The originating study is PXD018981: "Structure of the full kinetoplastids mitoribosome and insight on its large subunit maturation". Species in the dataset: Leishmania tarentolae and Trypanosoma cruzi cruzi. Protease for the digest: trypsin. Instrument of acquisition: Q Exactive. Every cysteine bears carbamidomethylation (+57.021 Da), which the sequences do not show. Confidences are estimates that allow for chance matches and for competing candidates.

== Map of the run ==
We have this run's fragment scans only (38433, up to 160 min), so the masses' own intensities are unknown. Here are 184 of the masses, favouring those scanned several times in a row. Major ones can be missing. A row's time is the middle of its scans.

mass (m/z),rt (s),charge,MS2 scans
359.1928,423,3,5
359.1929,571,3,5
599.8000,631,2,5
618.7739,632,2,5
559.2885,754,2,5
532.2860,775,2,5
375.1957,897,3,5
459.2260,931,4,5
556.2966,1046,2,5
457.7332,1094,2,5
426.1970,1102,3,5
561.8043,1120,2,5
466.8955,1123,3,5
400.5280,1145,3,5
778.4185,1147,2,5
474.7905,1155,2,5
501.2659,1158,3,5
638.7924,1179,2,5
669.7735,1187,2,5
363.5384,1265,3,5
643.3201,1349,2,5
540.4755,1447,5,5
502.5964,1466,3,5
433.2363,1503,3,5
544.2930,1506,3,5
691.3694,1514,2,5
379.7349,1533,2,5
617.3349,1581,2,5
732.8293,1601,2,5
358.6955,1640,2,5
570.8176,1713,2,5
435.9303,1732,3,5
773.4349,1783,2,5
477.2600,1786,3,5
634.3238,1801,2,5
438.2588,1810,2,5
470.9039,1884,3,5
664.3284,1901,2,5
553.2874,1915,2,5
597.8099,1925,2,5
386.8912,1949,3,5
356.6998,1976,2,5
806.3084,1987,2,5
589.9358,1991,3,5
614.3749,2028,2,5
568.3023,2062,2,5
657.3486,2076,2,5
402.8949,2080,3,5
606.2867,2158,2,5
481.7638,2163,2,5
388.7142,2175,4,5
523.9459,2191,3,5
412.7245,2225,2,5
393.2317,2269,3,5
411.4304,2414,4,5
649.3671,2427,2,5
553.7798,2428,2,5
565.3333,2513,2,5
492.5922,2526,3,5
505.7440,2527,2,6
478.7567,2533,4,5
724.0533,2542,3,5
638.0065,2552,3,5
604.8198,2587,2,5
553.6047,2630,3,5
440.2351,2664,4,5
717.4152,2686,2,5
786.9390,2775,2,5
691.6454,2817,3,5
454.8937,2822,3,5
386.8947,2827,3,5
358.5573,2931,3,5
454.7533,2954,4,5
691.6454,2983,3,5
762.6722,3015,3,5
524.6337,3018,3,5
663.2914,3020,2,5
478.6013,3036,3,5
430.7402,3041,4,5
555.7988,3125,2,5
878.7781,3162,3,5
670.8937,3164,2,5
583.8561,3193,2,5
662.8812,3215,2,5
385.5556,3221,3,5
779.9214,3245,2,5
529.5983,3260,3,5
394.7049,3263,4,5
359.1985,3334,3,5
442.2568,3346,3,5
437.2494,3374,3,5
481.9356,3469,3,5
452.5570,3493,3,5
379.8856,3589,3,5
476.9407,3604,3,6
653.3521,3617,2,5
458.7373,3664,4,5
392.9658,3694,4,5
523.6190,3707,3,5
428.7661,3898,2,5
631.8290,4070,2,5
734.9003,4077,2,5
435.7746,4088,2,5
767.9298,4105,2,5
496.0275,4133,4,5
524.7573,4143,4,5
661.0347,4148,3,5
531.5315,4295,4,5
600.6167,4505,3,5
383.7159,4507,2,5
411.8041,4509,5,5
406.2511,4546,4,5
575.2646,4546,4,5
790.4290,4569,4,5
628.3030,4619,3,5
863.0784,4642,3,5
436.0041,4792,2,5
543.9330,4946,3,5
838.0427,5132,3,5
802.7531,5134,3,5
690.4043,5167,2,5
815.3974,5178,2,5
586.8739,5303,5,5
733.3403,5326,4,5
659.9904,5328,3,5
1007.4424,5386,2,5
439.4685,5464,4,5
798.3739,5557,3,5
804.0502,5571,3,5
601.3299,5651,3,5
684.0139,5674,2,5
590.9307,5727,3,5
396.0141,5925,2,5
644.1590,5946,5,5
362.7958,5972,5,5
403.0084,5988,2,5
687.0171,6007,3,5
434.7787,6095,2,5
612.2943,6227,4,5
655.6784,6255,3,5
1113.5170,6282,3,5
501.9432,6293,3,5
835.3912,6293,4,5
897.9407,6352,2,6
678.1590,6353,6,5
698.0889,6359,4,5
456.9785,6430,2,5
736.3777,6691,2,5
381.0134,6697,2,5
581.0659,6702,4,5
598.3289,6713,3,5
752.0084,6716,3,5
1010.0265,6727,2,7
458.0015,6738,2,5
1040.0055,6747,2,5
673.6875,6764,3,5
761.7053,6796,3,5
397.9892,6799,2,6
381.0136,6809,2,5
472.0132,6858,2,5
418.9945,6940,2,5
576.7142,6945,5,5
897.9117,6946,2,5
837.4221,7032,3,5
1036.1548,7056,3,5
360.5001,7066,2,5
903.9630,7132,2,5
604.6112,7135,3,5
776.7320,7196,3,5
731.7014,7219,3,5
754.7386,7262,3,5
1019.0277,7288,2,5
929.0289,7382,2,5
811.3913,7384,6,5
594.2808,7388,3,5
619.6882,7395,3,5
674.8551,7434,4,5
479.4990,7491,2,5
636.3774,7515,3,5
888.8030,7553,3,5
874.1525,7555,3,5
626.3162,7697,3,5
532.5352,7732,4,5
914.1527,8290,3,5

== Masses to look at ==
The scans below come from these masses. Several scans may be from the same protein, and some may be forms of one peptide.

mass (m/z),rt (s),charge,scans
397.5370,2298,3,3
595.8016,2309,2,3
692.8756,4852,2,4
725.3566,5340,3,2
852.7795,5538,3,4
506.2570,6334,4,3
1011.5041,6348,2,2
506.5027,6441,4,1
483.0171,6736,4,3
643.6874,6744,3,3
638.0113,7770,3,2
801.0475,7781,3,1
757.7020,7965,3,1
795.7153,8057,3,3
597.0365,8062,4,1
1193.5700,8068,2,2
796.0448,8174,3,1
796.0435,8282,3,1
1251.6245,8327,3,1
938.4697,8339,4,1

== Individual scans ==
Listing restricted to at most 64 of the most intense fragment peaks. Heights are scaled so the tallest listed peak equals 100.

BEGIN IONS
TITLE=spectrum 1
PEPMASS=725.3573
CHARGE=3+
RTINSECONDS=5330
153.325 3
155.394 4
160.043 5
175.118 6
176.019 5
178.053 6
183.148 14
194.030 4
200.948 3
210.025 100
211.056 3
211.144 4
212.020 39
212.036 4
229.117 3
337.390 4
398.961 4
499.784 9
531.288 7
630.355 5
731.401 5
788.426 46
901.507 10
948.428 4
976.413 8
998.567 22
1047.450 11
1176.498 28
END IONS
Peptide: GGGSEMDRSVAEPIGTVEQVR (very likely)
What each peak is: 175.12 [y1+] | 183.15 [int. PI-CO] | 211.14 [int. PI] | 229.12 [int. VE] | 499.78 [y9++] | 531.29 [y4+] | 630.36 [y5+] | 731.40 [y6+] | 788.43 [y7+] | 901.51 [y8+] | 976.41 [b10+] | 998.57 [y9+] | 1047.45 [b11+] | 1176.50 [b12+]

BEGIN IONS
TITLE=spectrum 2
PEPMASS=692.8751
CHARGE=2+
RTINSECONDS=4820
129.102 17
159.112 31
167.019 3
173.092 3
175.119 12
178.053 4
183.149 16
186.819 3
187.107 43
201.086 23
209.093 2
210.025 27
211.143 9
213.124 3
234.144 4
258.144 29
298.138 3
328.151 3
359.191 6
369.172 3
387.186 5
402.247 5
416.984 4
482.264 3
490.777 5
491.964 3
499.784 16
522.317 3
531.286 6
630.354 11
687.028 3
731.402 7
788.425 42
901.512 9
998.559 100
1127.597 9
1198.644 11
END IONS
Compared with scan 1, this peptide measures about 789.31 Da lighter. The peaks in common include scan 1's y1+, y4+, y5+, y6+, y7+, y8+, y9+ and y9++. Shifted by that mass: scan 1's b12+ to 387.19 (b4+ here).
Peptide: SVAEPIGTVEQVR (near certain)
What each peak is: 159.11 [a2+] | 173.09 [int. AE-CO] | 175.12 [y1+] | 183.15 [int. PI-CO] | 187.11 [b2+] | 201.09 [int. AE] | 211.14 [int. PI] | 258.14 [b3+] | 298.14 [int. AEP] | 359.19 [a4+] | 369.17 [b4-H2O+] | 387.19 [b4+] | 402.25 [y3+] | 490.78 [y9-H2O++] | 499.78 [y9++] | 531.29 [y4+] | 630.35 [y5+] | 731.40 [y6+] | 788.43 [y7+] | 901.51 [y8+] | 998.56 [y9+] | 1127.60 [y10+] | 1198.64 [y11+]

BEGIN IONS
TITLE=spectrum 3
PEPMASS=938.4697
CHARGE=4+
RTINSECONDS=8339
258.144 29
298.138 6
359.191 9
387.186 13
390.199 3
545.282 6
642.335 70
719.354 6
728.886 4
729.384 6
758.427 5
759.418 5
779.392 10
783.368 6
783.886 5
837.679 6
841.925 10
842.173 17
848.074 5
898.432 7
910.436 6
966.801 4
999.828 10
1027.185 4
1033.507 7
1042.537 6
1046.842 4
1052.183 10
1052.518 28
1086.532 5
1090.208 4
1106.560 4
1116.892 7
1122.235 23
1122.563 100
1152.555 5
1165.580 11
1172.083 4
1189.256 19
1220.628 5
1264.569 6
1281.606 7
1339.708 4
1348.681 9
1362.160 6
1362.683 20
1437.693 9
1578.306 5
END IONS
Peptide: SVAEPIGTVEQVRNAYQITEQGVEELMHPPSWR (very likely)
What each peak is: 258.14 [b3+] | 298.14 [int. AEP] | 359.19 [a4+] | 387.19 [b4+] | 390.20 [y6++] | 545.28 [y4+] | 642.34 [y5+] | 719.35 [y12++] | 779.39 [y6+] | 783.37 [y13++] | 898.43 [y15++] | 910.44 [y7+] | 1052.18 [y27+++] | 1052.52 [y27+++ M+1] | 1122.24 [y29+++] | 1152.56 [y9+] | 1264.57 [y10-NH3+] | 1281.61 [y10+] | 1437.69 [y12+]

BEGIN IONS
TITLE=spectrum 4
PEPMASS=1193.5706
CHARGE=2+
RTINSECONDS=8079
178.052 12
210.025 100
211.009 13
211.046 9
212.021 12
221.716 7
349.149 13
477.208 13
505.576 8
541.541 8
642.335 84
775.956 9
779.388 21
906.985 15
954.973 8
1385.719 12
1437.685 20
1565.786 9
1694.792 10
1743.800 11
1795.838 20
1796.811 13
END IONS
Peptide: NAYQITEQGVEELMHPPSWR via the M+1 peak (very likely)
What each peak is: 349.15 [b3+] | 477.21 [b4+] | 642.34 [y5+] | 779.39 [y6+] | 954.97 [y16++] | 1437.69 [y12+] | 1694.79 [y14+] | 1743.80 [b15+] | 1795.84 [y15+]

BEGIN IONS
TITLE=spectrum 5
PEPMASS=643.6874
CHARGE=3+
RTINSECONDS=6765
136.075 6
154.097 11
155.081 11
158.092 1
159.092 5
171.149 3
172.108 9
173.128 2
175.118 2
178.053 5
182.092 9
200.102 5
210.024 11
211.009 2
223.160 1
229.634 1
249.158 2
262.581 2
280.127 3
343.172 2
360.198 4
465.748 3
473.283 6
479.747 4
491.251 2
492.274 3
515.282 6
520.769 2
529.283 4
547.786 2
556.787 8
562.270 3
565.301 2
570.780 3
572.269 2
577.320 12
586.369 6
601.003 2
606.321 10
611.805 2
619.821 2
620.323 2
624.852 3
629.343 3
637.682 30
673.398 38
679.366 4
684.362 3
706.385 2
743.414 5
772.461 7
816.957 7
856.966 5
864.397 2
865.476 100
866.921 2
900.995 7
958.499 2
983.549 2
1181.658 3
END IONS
Peptide: QAPFKRENWVSLIQGR (near certain)
What each peak is: 158.09 [y1-NH3+] | 159.09 [immonium W] | 172.11 [a2+] | 175.12 [y1+] | 182.09 [b2-H2O+] | 200.10 [b2+] | 280.13 [b3-NH3+] | 343.17 [y3-NH3+] | 360.20 [y3+] | 473.28 [y4+] | 570.78 [b9-NH3++] | 577.32 [y14+++] | 586.37 [y5+] | 601.00 [y15+++] | 619.82 [b10-H2O++] | 620.32 [b10-NH3++] | 637.68 [prec-H2O+++] | 673.40 [y6+] | 679.37 [y11++] | 743.41 [y12++] | 772.46 [y7+] | 816.96 [y13++] | 856.97 [y14-NH3++] | 865.48 [y14++] | 901.00 [y15++]

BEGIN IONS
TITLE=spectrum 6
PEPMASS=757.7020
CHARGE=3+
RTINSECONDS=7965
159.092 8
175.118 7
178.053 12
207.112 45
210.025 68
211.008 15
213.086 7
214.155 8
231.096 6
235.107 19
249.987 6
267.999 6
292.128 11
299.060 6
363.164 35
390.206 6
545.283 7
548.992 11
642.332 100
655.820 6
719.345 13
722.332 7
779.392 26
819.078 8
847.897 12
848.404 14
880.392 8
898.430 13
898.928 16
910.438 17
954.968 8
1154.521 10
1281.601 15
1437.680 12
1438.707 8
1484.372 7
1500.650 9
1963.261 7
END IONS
Compared with scan 3, the neutral mass is about 1479.77 Da lighter. The peaks in common include scan 3's y5+, y6+, y6++, y7+, y10+, y12+, y12++ and y15++.
Peptide: AYQITEQGVEELMHPPSWR (near certain)
What each peak is: 159.09 [immonium W] | 175.12 [y1+] | 207.11 [a2+] | 213.09 [int. TE-H2O] | 231.10 [int. TE] | 235.11 [b2+] | 292.13 [int. YQ] | 363.16 [b3+] | 390.21 [y6++] | 545.28 [y4+] | 642.33 [y5+] | 719.35 [y12++] | 779.39 [y6+] | 847.90 [y14++] | 848.40 [y14++ M+1] | 898.43 [y15++] | 898.93 [y15++ M+1] | 910.44 [y7+] | 954.97 [y16++] | 1281.60 [y10+] | 1437.68 [y12+]

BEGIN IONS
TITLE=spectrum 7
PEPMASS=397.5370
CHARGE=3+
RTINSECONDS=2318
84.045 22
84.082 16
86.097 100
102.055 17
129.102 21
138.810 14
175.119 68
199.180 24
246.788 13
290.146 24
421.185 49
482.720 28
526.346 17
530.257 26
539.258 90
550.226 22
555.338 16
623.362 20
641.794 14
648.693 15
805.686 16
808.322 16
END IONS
Peptide: LLRGGGSEMDR (near certain)
What each peak is: 84.05 [immonium E-H2O] | 86.10 [immonium L/I] | 102.06 [immonium E] | 175.12 [y1+] | 199.18 [a2+] | 290.15 [y2+] | 421.19 [y3+] | 482.72 [y9++] | 530.26 [y10-H2O++] | 539.26 [y10++] | 550.23 [y4+] | 623.36 [b7-H2O+] | 808.32 [y8+]

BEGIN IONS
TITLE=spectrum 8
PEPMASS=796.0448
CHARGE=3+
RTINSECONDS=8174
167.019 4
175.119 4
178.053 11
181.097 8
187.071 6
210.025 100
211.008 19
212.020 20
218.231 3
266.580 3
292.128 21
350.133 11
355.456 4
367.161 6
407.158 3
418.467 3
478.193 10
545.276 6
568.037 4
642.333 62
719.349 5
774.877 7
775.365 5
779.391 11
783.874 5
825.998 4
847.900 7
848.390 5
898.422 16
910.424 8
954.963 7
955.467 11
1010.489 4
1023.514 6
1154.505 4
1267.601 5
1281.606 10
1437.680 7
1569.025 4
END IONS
Against scan 6, this peptide measures about 115.03 Da heavier. Recurring here: that scan's y6+, y7+, y10+, y12+, y12++, y14++, y15++ and y16++. Moved by the same mass: scan 6's b2+ to 350.13 (b3+ here), b3+ to 478.19 (b4+ here).
Peptide: N(deam)AYQITEQGVEELMHPPSWR (near certain)
What each peak is: 175.12 [y1+] | 187.07 [b2+] | 292.13 [int. YQ] | 350.13 [b3+] | 478.19 [b4+] | 545.28 [y4+] | 642.33 [y5+] | 719.35 [y12++] | 779.39 [y6+] | 847.90 [y14++] | 898.42 [y15++] | 910.42 [y7+] | 954.96 [y16++] | 955.47 [y16++ M+1] | 1010.49 [y17-NH3++] | 1023.51 [y8+] | 1281.61 [y10+] | 1437.68 [y12+]

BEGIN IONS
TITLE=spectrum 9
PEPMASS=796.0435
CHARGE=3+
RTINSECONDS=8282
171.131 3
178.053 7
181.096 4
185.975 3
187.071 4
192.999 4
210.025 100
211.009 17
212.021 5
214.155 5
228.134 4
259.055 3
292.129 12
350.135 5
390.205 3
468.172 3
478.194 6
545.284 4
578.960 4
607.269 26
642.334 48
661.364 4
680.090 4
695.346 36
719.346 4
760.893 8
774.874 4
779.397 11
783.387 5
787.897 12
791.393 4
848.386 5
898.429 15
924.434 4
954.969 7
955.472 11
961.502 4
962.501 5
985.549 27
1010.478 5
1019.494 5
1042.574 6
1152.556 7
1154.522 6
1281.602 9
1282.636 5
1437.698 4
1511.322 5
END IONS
Same precursor as scan 8, but 2 min later. Shared peaks include that scan's y4+, y5+, y6+, y10+, y12+, y12++, y15++ and y16++.
Peptide: N(deam)AYQITEQGVEELMHPPSWR (very likely)
What each peak is: 187.07 [b2+] | 350.14 [b3+] | 390.21 [y6++] | 478.19 [b4+] | 545.28 [y4+] | 642.33 [y5+] | 719.35 [y12++] | 774.87 [y13-NH3++] | 779.40 [y6+] | 783.39 [y13++] | 898.43 [y15++] | 954.97 [y16++] | 955.47 [y16++ M+1] | 1010.48 [y17-NH3++] | 1152.56 [y9+] | 1281.60 [y10+] | 1437.70 [y12+]

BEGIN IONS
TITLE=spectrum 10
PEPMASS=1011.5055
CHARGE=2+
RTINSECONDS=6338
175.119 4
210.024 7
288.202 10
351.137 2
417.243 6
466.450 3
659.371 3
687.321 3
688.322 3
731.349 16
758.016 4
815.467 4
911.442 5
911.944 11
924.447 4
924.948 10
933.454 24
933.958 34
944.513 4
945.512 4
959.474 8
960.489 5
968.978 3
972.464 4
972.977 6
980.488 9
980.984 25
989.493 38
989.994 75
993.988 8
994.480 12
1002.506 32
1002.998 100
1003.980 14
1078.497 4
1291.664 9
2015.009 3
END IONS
Peptide: TPFRNDFAEERLEELR (very likely)
What each peak is: 175.12 [y1+] | 288.20 [y2+] | 417.24 [y3+] | 659.37 [y5+] | 731.35 [b6+] | 815.47 [y6+] | 924.45 [b15++] | 944.51 [y7+] | 945.51 [y7+ M+1] | 1002.51 [prec-H2O++] | 1003.00 [prec-NH3++] | 1078.50 [b9+] | 1291.66 [y10+]

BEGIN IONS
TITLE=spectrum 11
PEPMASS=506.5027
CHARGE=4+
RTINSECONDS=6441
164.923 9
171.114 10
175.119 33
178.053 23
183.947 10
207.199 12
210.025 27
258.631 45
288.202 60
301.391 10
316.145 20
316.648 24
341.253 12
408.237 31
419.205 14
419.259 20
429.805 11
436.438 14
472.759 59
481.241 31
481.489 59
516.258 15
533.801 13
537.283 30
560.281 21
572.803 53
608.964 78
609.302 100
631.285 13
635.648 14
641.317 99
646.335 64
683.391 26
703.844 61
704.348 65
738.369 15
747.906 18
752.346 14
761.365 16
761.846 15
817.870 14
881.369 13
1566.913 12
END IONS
Peptide: TPFRN(deam)DFAEERLEELR (very likely); or TPFR(cit)NDFAEERLEELR (long shot)
The doubt is over which residue is modified.
What each peak is, assuming the first: 171.11 [a2+] | 175.12 [y1+] | 288.20 [y2+] | 408.24 [y6++] | 419.21 [int. FRN(deam)] | 472.76 [y7++] | 481.24 [y15++++] | 481.49 [y15++++ M+1] | 516.26 [int. PFRN(deam)] | 537.28 [y8++] | 572.80 [y9++] | 608.96 [y14+++] | 609.30 [y14+++ M+1] | 631.29 [int. PFRN(deam)D] | 641.32 [y15+++] | 646.34 [y10++] | 703.84 [y11++] | 704.35 [y11++ M+1] | 752.35 [y12-H2O++] | 761.37 [y12++]

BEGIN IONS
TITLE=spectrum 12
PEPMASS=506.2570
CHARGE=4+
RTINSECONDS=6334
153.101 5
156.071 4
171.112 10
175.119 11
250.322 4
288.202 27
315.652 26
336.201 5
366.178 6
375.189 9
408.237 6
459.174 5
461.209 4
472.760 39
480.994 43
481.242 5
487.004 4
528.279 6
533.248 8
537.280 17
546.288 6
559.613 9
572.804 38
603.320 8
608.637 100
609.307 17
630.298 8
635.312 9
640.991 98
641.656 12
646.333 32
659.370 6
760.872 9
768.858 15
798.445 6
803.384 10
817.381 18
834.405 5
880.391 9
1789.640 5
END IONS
Same neutral mass as scan 10, at another charge and at about the same time. Recurring here: scan 10's y1+, y2+ and y5+.
Peptide: TPFRNDFAEERLEELR (near certain)
What each peak is: 171.11 [a2+] | 175.12 [y1+] | 288.20 [y2+] | 366.18 [b6++] | 408.24 [y6++] | 472.76 [y7++] | 480.99 [y15++++] | 481.24 [y15++++ M+1] | 528.28 [y4-H2O+] | 533.25 [int. FRND] | 537.28 [y8++] | 546.29 [y4+] | 559.61 [y13+++] | 572.80 [y9++] | 608.64 [y14+++] | 630.30 [int. PFRND] | 640.99 [y15+++] | 646.33 [y10++] | 659.37 [y5+] | 760.87 [y12++] | 798.45 [y6-NH3+] | 803.38 [b13++]

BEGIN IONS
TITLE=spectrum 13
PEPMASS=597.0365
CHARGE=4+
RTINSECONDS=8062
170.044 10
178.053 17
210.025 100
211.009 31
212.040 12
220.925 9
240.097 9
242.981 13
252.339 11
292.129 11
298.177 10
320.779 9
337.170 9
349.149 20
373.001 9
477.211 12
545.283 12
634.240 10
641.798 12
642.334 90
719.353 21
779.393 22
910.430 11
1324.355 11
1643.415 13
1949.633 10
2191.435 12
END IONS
Against scan 9, the neutral mass is about 0.99 Da lighter. The peaks in common include scan 9's y4+, y5+, y6+ and y12++. Shifted by that mass: that scan's b3+ to 349.15, b4+ to 477.21.
Peptide: NAYQITEQGVEELMHPPSWR (very likely)
What each peak is: 349.15 [b3+] | 477.21 [b4+] | 545.28 [y4+] | 642.33 [y5+] | 719.35 [y12++] | 779.39 [y6+] | 910.43 [y7+]

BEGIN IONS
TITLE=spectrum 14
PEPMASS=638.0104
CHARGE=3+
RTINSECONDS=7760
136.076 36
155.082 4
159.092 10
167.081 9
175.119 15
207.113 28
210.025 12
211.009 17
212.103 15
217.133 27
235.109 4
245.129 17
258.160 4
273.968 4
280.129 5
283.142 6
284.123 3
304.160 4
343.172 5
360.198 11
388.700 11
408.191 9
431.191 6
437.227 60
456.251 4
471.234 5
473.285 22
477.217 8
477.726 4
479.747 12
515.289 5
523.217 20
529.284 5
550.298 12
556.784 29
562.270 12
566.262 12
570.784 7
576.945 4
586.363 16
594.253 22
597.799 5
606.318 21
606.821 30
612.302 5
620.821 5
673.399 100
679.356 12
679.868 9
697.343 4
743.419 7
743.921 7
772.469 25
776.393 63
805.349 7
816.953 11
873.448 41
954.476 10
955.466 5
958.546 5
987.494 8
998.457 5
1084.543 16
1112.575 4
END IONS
Relative to scan 5, this peptide measures about 17.03 Da lighter. The peaks in common include that scan's y1+, y3+, y4+, y5+, y6+, y7+, y12++ and y13++.
Peptide: (pyro)-QAPFKRENWVSLIQGR (near certain)
What each peak is: 155.08 [a2+] | 159.09 [immonium W] | 175.12 [y1+] | 280.13 [b3+] | 343.17 [y3-NH3+] | 360.20 [y3+] | 456.25 [y4-NH3+] | 473.29 [y4+] | 562.27 [b9-NH3++] | 570.78 [b9++] | 586.36 [y5+] | 673.40 [y6+] | 743.42 [y12++] | 743.92 [y12++ M+1] | 772.47 [y7+] | 816.95 [y13++] | 954.48 [b8+] | 958.55 [y8+]
Probable co-eluting peptide: AYPFYDAPNPPEFVER (3+, m/z 637.97): 235.11 [b2+] | 304.16 [y2+] | 550.30 [y4+] | 776.39 [y6+] | 873.45 [y7+] | 987.49 [y8+] | 1084.54 [y9+]

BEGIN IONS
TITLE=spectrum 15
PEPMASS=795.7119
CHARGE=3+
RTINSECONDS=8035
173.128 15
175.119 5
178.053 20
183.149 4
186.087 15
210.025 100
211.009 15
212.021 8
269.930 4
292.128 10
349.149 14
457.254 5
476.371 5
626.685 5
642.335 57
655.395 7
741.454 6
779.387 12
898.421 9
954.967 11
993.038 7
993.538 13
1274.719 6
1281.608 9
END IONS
Same neutral mass as scan 13, in a different charge state and at about the same time. The peaks in common include that scan's b3+, y5+ and y6+.
Peptide: NAYQITEQGVEELMHPPSWR (very likely)
What each peak is: 175.12 [y1+] | 186.09 [b2+] | 349.15 [b3+] | 642.34 [y5+] | 779.39 [y6+] | 898.42 [y15++] | 954.97 [y16++] | 1281.61 [y10+]

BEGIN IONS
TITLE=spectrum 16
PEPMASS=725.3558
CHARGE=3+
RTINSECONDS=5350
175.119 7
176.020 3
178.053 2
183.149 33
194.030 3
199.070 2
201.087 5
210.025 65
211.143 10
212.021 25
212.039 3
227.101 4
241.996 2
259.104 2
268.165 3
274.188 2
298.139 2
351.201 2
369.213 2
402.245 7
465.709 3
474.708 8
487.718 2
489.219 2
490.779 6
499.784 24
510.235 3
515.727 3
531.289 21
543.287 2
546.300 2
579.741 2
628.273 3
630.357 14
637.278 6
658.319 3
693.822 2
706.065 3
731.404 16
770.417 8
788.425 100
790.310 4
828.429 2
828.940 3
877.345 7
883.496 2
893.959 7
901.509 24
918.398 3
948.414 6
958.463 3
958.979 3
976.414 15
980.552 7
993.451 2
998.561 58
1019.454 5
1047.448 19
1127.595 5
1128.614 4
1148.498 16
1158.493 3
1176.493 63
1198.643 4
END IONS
Same precursor as scan 1 and at about the same time. The peaks in common include scan 1's y1+, y4+, y5+, y6+, y7+, y8+, y9+ and y9++.
Peptide: GGGSEMDRSVAEPIGTVEQVR (near certain)
What each peak is: 175.12 [y1+] | 183.15 [int. PI-CO] | 201.09 [int. AE] | 211.14 [int. PI] | 227.10 [int. EP] | 259.10 [b4+] | 268.17 [int. PIG] | 274.19 [y2+] | 298.14 [int. AEP] | 369.21 [int. PIGT] | 402.25 [y3+] | 490.78 [y9-H2O++] | 499.78 [y9++] | 531.29 [y4+] | 579.74 [b12-H2O++] | 628.27 [b13-H2O++] | 630.36 [y5+] | 637.28 [b13++] | 693.82 [b14++] | 731.40 [y6+] | 770.42 [y7-H2O+] | 788.43 [y7+] | 790.31 [b8+] | 877.35 [b9+] | 883.50 [y8-H2O+] | 893.96 [y16++] | 901.51 [y8+] | 948.41 [a10+] | 976.41 [b10+] | 980.55 [y9-H2O+] | 998.56 [y9+] | 1019.45 [a11+] | 1047.45 [b11+] | 1127.60 [y10+] | 1148.50 [a12+] | 1158.49 [b12-H2O+] | 1176.49 [b12+] | 1198.64 [y11+]

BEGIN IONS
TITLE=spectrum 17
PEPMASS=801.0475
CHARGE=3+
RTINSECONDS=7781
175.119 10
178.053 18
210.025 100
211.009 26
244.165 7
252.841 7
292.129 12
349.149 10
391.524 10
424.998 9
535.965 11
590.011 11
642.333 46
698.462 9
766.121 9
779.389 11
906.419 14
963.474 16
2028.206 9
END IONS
Against scan 13, the neutral mass is about 16.00 Da heavier. The peaks in common include scan 13's b3+, y5+ and y6+.
Peptide: NAYQITEQGVEELM(ox)HPPSWR (very likely)
What each peak is: 175.12 [y1+] | 349.15 [b3+] | 642.33 [y5+] | 779.39 [y6+] | 906.42 [y15++]

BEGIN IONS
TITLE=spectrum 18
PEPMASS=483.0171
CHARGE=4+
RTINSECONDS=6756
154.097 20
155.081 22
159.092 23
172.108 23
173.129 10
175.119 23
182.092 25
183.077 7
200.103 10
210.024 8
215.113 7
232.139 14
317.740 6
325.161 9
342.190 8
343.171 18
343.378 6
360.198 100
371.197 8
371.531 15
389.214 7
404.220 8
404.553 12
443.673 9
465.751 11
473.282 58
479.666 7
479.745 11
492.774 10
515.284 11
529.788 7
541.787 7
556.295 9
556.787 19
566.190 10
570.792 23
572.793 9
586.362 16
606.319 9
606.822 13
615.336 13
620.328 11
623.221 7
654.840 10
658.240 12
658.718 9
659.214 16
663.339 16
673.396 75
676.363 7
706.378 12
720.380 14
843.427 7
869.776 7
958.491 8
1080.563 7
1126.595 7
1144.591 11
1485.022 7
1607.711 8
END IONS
The same neutral mass as scan 5, in a different charge state and at about the same time. The peaks in common include scan 5's b2+, y1+, y3+, y4+, y5+ and y6+.
Peptide: QAPFKRENWVSLIQGR (very likely)
What each peak is: 159.09 [immonium W] | 172.11 [a2+] | 175.12 [y1+] | 182.09 [b2-H2O+] | 183.08 [b2-NH3+] | 200.10 [b2+] | 215.11 [y2-NH3+] | 232.14 [y2+] | 342.19 [y3-H2O+] | 343.17 [y3-NH3+] | 360.20 [y3+] | 473.28 [y4+] | 586.36 [y5+] | 663.34 [b11-H2O++] | 673.40 [y6+] | 720.38 [b12-NH3++]

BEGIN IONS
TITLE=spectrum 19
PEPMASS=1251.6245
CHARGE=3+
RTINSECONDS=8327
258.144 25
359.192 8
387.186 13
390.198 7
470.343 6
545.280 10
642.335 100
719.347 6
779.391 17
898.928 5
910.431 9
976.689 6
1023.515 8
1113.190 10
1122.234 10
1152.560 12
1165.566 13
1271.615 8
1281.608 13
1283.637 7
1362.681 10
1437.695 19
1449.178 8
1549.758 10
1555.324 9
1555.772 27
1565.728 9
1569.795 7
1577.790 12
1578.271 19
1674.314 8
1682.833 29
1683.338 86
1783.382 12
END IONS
Peptide: SVAEPIGTVEQVRN(deam)AYQITEQGVEELMHPPSWR via the M+1 peak (toss-up); or SVAEPIGTVEQVRNAYQITEQGVEELMHPPSWR via the M+2 peak (long shot); or SVAEPIGTVEQVRNAYQ(deam)ITEQGVEELMHPPSWR via the M+1 peak (long shot); or SVAEPIGTVEQVRNAYQITEQ(deam)GVEELMHPPSWR via the M+1 peak (long shot)
Deamidation and a 13C precursor both add about 1 Da.
What each peak is, assuming the first: 258.14 [b3+] | 359.19 [a4+] | 387.19 [b4+] | 390.20 [y6++] | 545.28 [y4+] | 642.34 [y5+] | 719.35 [y12++] | 779.39 [y6+] | 910.43 [y7+] | 1023.52 [y8+] | 1152.56 [y9+] | 1165.57 [y30+++] | 1271.62 [y21++] | 1281.61 [y10+] | 1362.68 [y11-H2O+] | 1437.70 [y12+] | 1549.76 [y26++] | 1555.77 [b28++] | 1565.73 [y13+] | 1578.27 [y27++] | 1674.31 [y29-H2O++] | 1683.34 [y29++] | 1783.38 [y31++]

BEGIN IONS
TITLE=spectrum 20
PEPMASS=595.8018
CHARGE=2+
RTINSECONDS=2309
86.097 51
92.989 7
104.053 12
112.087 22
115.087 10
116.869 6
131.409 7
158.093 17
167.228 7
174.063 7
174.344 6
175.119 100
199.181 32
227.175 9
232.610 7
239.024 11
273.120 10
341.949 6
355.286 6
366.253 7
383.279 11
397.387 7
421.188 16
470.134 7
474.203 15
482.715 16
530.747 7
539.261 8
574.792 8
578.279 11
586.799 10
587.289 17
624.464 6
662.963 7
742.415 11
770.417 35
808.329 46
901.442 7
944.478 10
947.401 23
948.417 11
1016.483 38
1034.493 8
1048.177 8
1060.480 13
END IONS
Same neutral mass as scan 7, at another charge and at about the same time. Recurring here: that scan's y1+, y3+, y8+, y9++ and y10++.
Peptide: LLRGGGSEMDR (near certain)
What each peak is: 86.10 [immonium L/I] | 104.05 [immonium M] | 112.09 [immonium R-NH3] | 158.09 [y1-NH3+] | 175.12 [y1+] | 199.18 [a2+] | 227.18 [b2+] | 273.12 [y2-NH3+] | 355.29 [a3+] | 366.25 [b3-NH3+] | 383.28 [b3+] | 421.19 [y3+] | 474.20 [y9-NH3++] | 482.72 [y9++] | 530.75 [y10-NH3++] | 539.26 [y10++] | 586.80 [prec-H2O++] | 587.29 [prec-NH3++] | 770.42 [b8+] | 808.33 [y8+] | 947.40 [y9-NH3+] | 1016.48 [b10+] | 1060.48 [y10-NH3+]

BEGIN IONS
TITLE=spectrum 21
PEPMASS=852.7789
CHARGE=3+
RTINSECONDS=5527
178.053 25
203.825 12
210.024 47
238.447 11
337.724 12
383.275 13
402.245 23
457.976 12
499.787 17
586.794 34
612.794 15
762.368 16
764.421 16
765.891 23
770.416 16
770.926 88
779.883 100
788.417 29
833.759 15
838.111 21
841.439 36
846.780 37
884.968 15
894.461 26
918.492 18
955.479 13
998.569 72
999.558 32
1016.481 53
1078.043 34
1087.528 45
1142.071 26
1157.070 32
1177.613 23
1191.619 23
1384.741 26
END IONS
Compared with scan 1, this peptide measures about 382.26 Da heavier. Shared peaks include that scan's y7+, y9+ and y9++.
Peptide: LLRGGGSEMDRSVAEPIGTVEQVR (very likely)
What each peak is: 383.28 [b3+] | 402.25 [y3+] | 499.79 [y9++] | 586.79 [b11++] | 770.42 [b8+] | 770.93 [y14++] | 779.88 [b15++] | 788.42 [y7+] | 846.78 [prec-H2O+++] | 955.48 [b19-NH3++] | 998.57 [y9+] | 1016.48 [b10+] | 1078.04 [b21++] | 1087.53 [y21++] | 1142.07 [b22++] | 1157.07 [y22-NH3++] | 1191.62 [b23++] | 1384.74 [y13+]

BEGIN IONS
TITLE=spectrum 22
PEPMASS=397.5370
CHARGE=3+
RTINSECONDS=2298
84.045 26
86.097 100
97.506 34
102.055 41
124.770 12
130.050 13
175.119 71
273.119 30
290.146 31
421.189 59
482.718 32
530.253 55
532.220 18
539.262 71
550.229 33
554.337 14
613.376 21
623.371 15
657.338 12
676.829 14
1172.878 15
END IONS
Same precursor as scan 7 and at about the same time. Recurring here: that scan's y1+, y2+, y3+, y4+, y9++ and y10++.
Peptide: LLRGGGSEMDR (near certain)
What each peak is: 84.05 [immonium E-H2O] | 86.10 [immonium L/I] | 102.06 [immonium E] | 175.12 [y1+] | 273.12 [y2-NH3+] | 290.15 [y2+] | 421.19 [y3+] | 482.72 [y9++] | 530.25 [y10-H2O++] | 532.22 [y4-H2O+] | 539.26 [y10++] | 550.23 [y4+] | 554.34 [b6+]

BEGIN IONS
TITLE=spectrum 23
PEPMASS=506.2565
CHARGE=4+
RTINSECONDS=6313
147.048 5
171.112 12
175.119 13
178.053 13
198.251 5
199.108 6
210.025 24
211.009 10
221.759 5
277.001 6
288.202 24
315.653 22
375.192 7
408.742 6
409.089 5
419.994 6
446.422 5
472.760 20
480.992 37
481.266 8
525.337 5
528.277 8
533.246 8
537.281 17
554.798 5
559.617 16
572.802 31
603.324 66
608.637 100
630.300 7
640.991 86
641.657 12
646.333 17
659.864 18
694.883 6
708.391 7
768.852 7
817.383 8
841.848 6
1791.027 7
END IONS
The same precursor as scan 12 and at about the same time. Shared peaks include that scan's y7++, y8++, y9++, y10++, y13+++, y14+++, y15+++ and y15++++.
Peptide: TPFRNDFAEERLEELR (near certain)
What each peak is: 171.11 [a2+] | 175.12 [y1+] | 199.11 [b2+] | 288.20 [y2+] | 472.76 [y7++] | 480.99 [y15++++] | 528.28 [y4-H2O+] | 533.25 [int. FRND] | 537.28 [y8++] | 559.62 [y13+++] | 572.80 [y9++] | 608.64 [y14+++] | 630.30 [int. PFRND] | 640.99 [y15+++] | 646.33 [y10++]

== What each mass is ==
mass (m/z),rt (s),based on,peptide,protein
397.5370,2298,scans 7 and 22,LLRGGGSEMDR,Uncharacterized protein (A0A7J6YAK2)
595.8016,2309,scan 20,LLRGGGSEMDR,Uncharacterized protein (A0A7J6YAK2)
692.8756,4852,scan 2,SVAEPIGTVEQVR,Uncharacterized protein (A0A7J6YAK2)
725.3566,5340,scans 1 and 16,GGGSEMDRSVAEPIGTVEQVR,Uncharacterized protein (A0A7J6YAK2)
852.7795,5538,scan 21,LLRGGGSEMDRSVAEPIGTVEQVR,Uncharacterized protein (A0A7J6YAK2)
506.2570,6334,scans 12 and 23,TPFRNDFAEERLEELR,Uncharacterized protein (A0A7J6YAK2)
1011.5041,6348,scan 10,TPFRNDFAEERLEELR,Uncharacterized protein (A0A7J6YAK2)
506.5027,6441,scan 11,TPFRN(deam)DFAEERLEELR (site uncertain),Uncharacterized protein (A0A7J6YAK2)
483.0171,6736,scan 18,QAPFKRENWVSLIQGR,Uncharacterized protein (A0A7J6YAK2)
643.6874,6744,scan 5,QAPFKRENWVSLIQGR,Uncharacterized protein (A0A7J6YAK2)
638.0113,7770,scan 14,(pyro)-QAPFKRENWVSLIQGR,Uncharacterized protein (A0A7J6YAK2)
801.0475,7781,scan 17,NAYQITEQGVEELM(ox)HPPSWR,Uncharacterized protein (A0A7J6YAK2)
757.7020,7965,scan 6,AYQITEQGVEELMHPPSWR,Uncharacterized protein (A0A7J6YAK2)
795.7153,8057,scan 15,NAYQITEQGVEELMHPPSWR,Uncharacterized protein (A0A7J6YAK2)
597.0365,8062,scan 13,NAYQITEQGVEELMHPPSWR,Uncharacterized protein (A0A7J6YAK2)
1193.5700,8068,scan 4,NAYQITEQGVEELMHPPSWR via the M+1 peak,Uncharacterized protein (A0A7J6YAK2)
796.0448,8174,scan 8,N(deam)AYQITEQGVEELMHPPSWR,Uncharacterized protein (A0A7J6YAK2)
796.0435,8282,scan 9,N(deam)AYQITEQGVEELMHPPSWR,Uncharacterized protein (A0A7J6YAK2)
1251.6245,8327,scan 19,SVAEPIGTVEQVRN(deam)AYQITEQGVEELMHPPSWR via the M+1 peak (uncertain),Uncharacterized protein (A0A7J6YAK2)
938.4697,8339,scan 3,SVAEPIGTVEQVRNAYQITEQGVEELMHPPSWR,Uncharacterized protein (A0A7J6YAK2)

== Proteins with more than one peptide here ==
- Scans 1, 2, 3, 4, 5, 6, 7, 8, 9, 10, 11, 12, 13, 14, 15, 16, 17, 18, 19, 20, 21, 22 and 23: 9 peptides of Uncharacterized protein (ECC02_003325, A0A7J6YAK2, Trypanosoma cruzi). These scans cover residues 818-893 of its 1827 residues.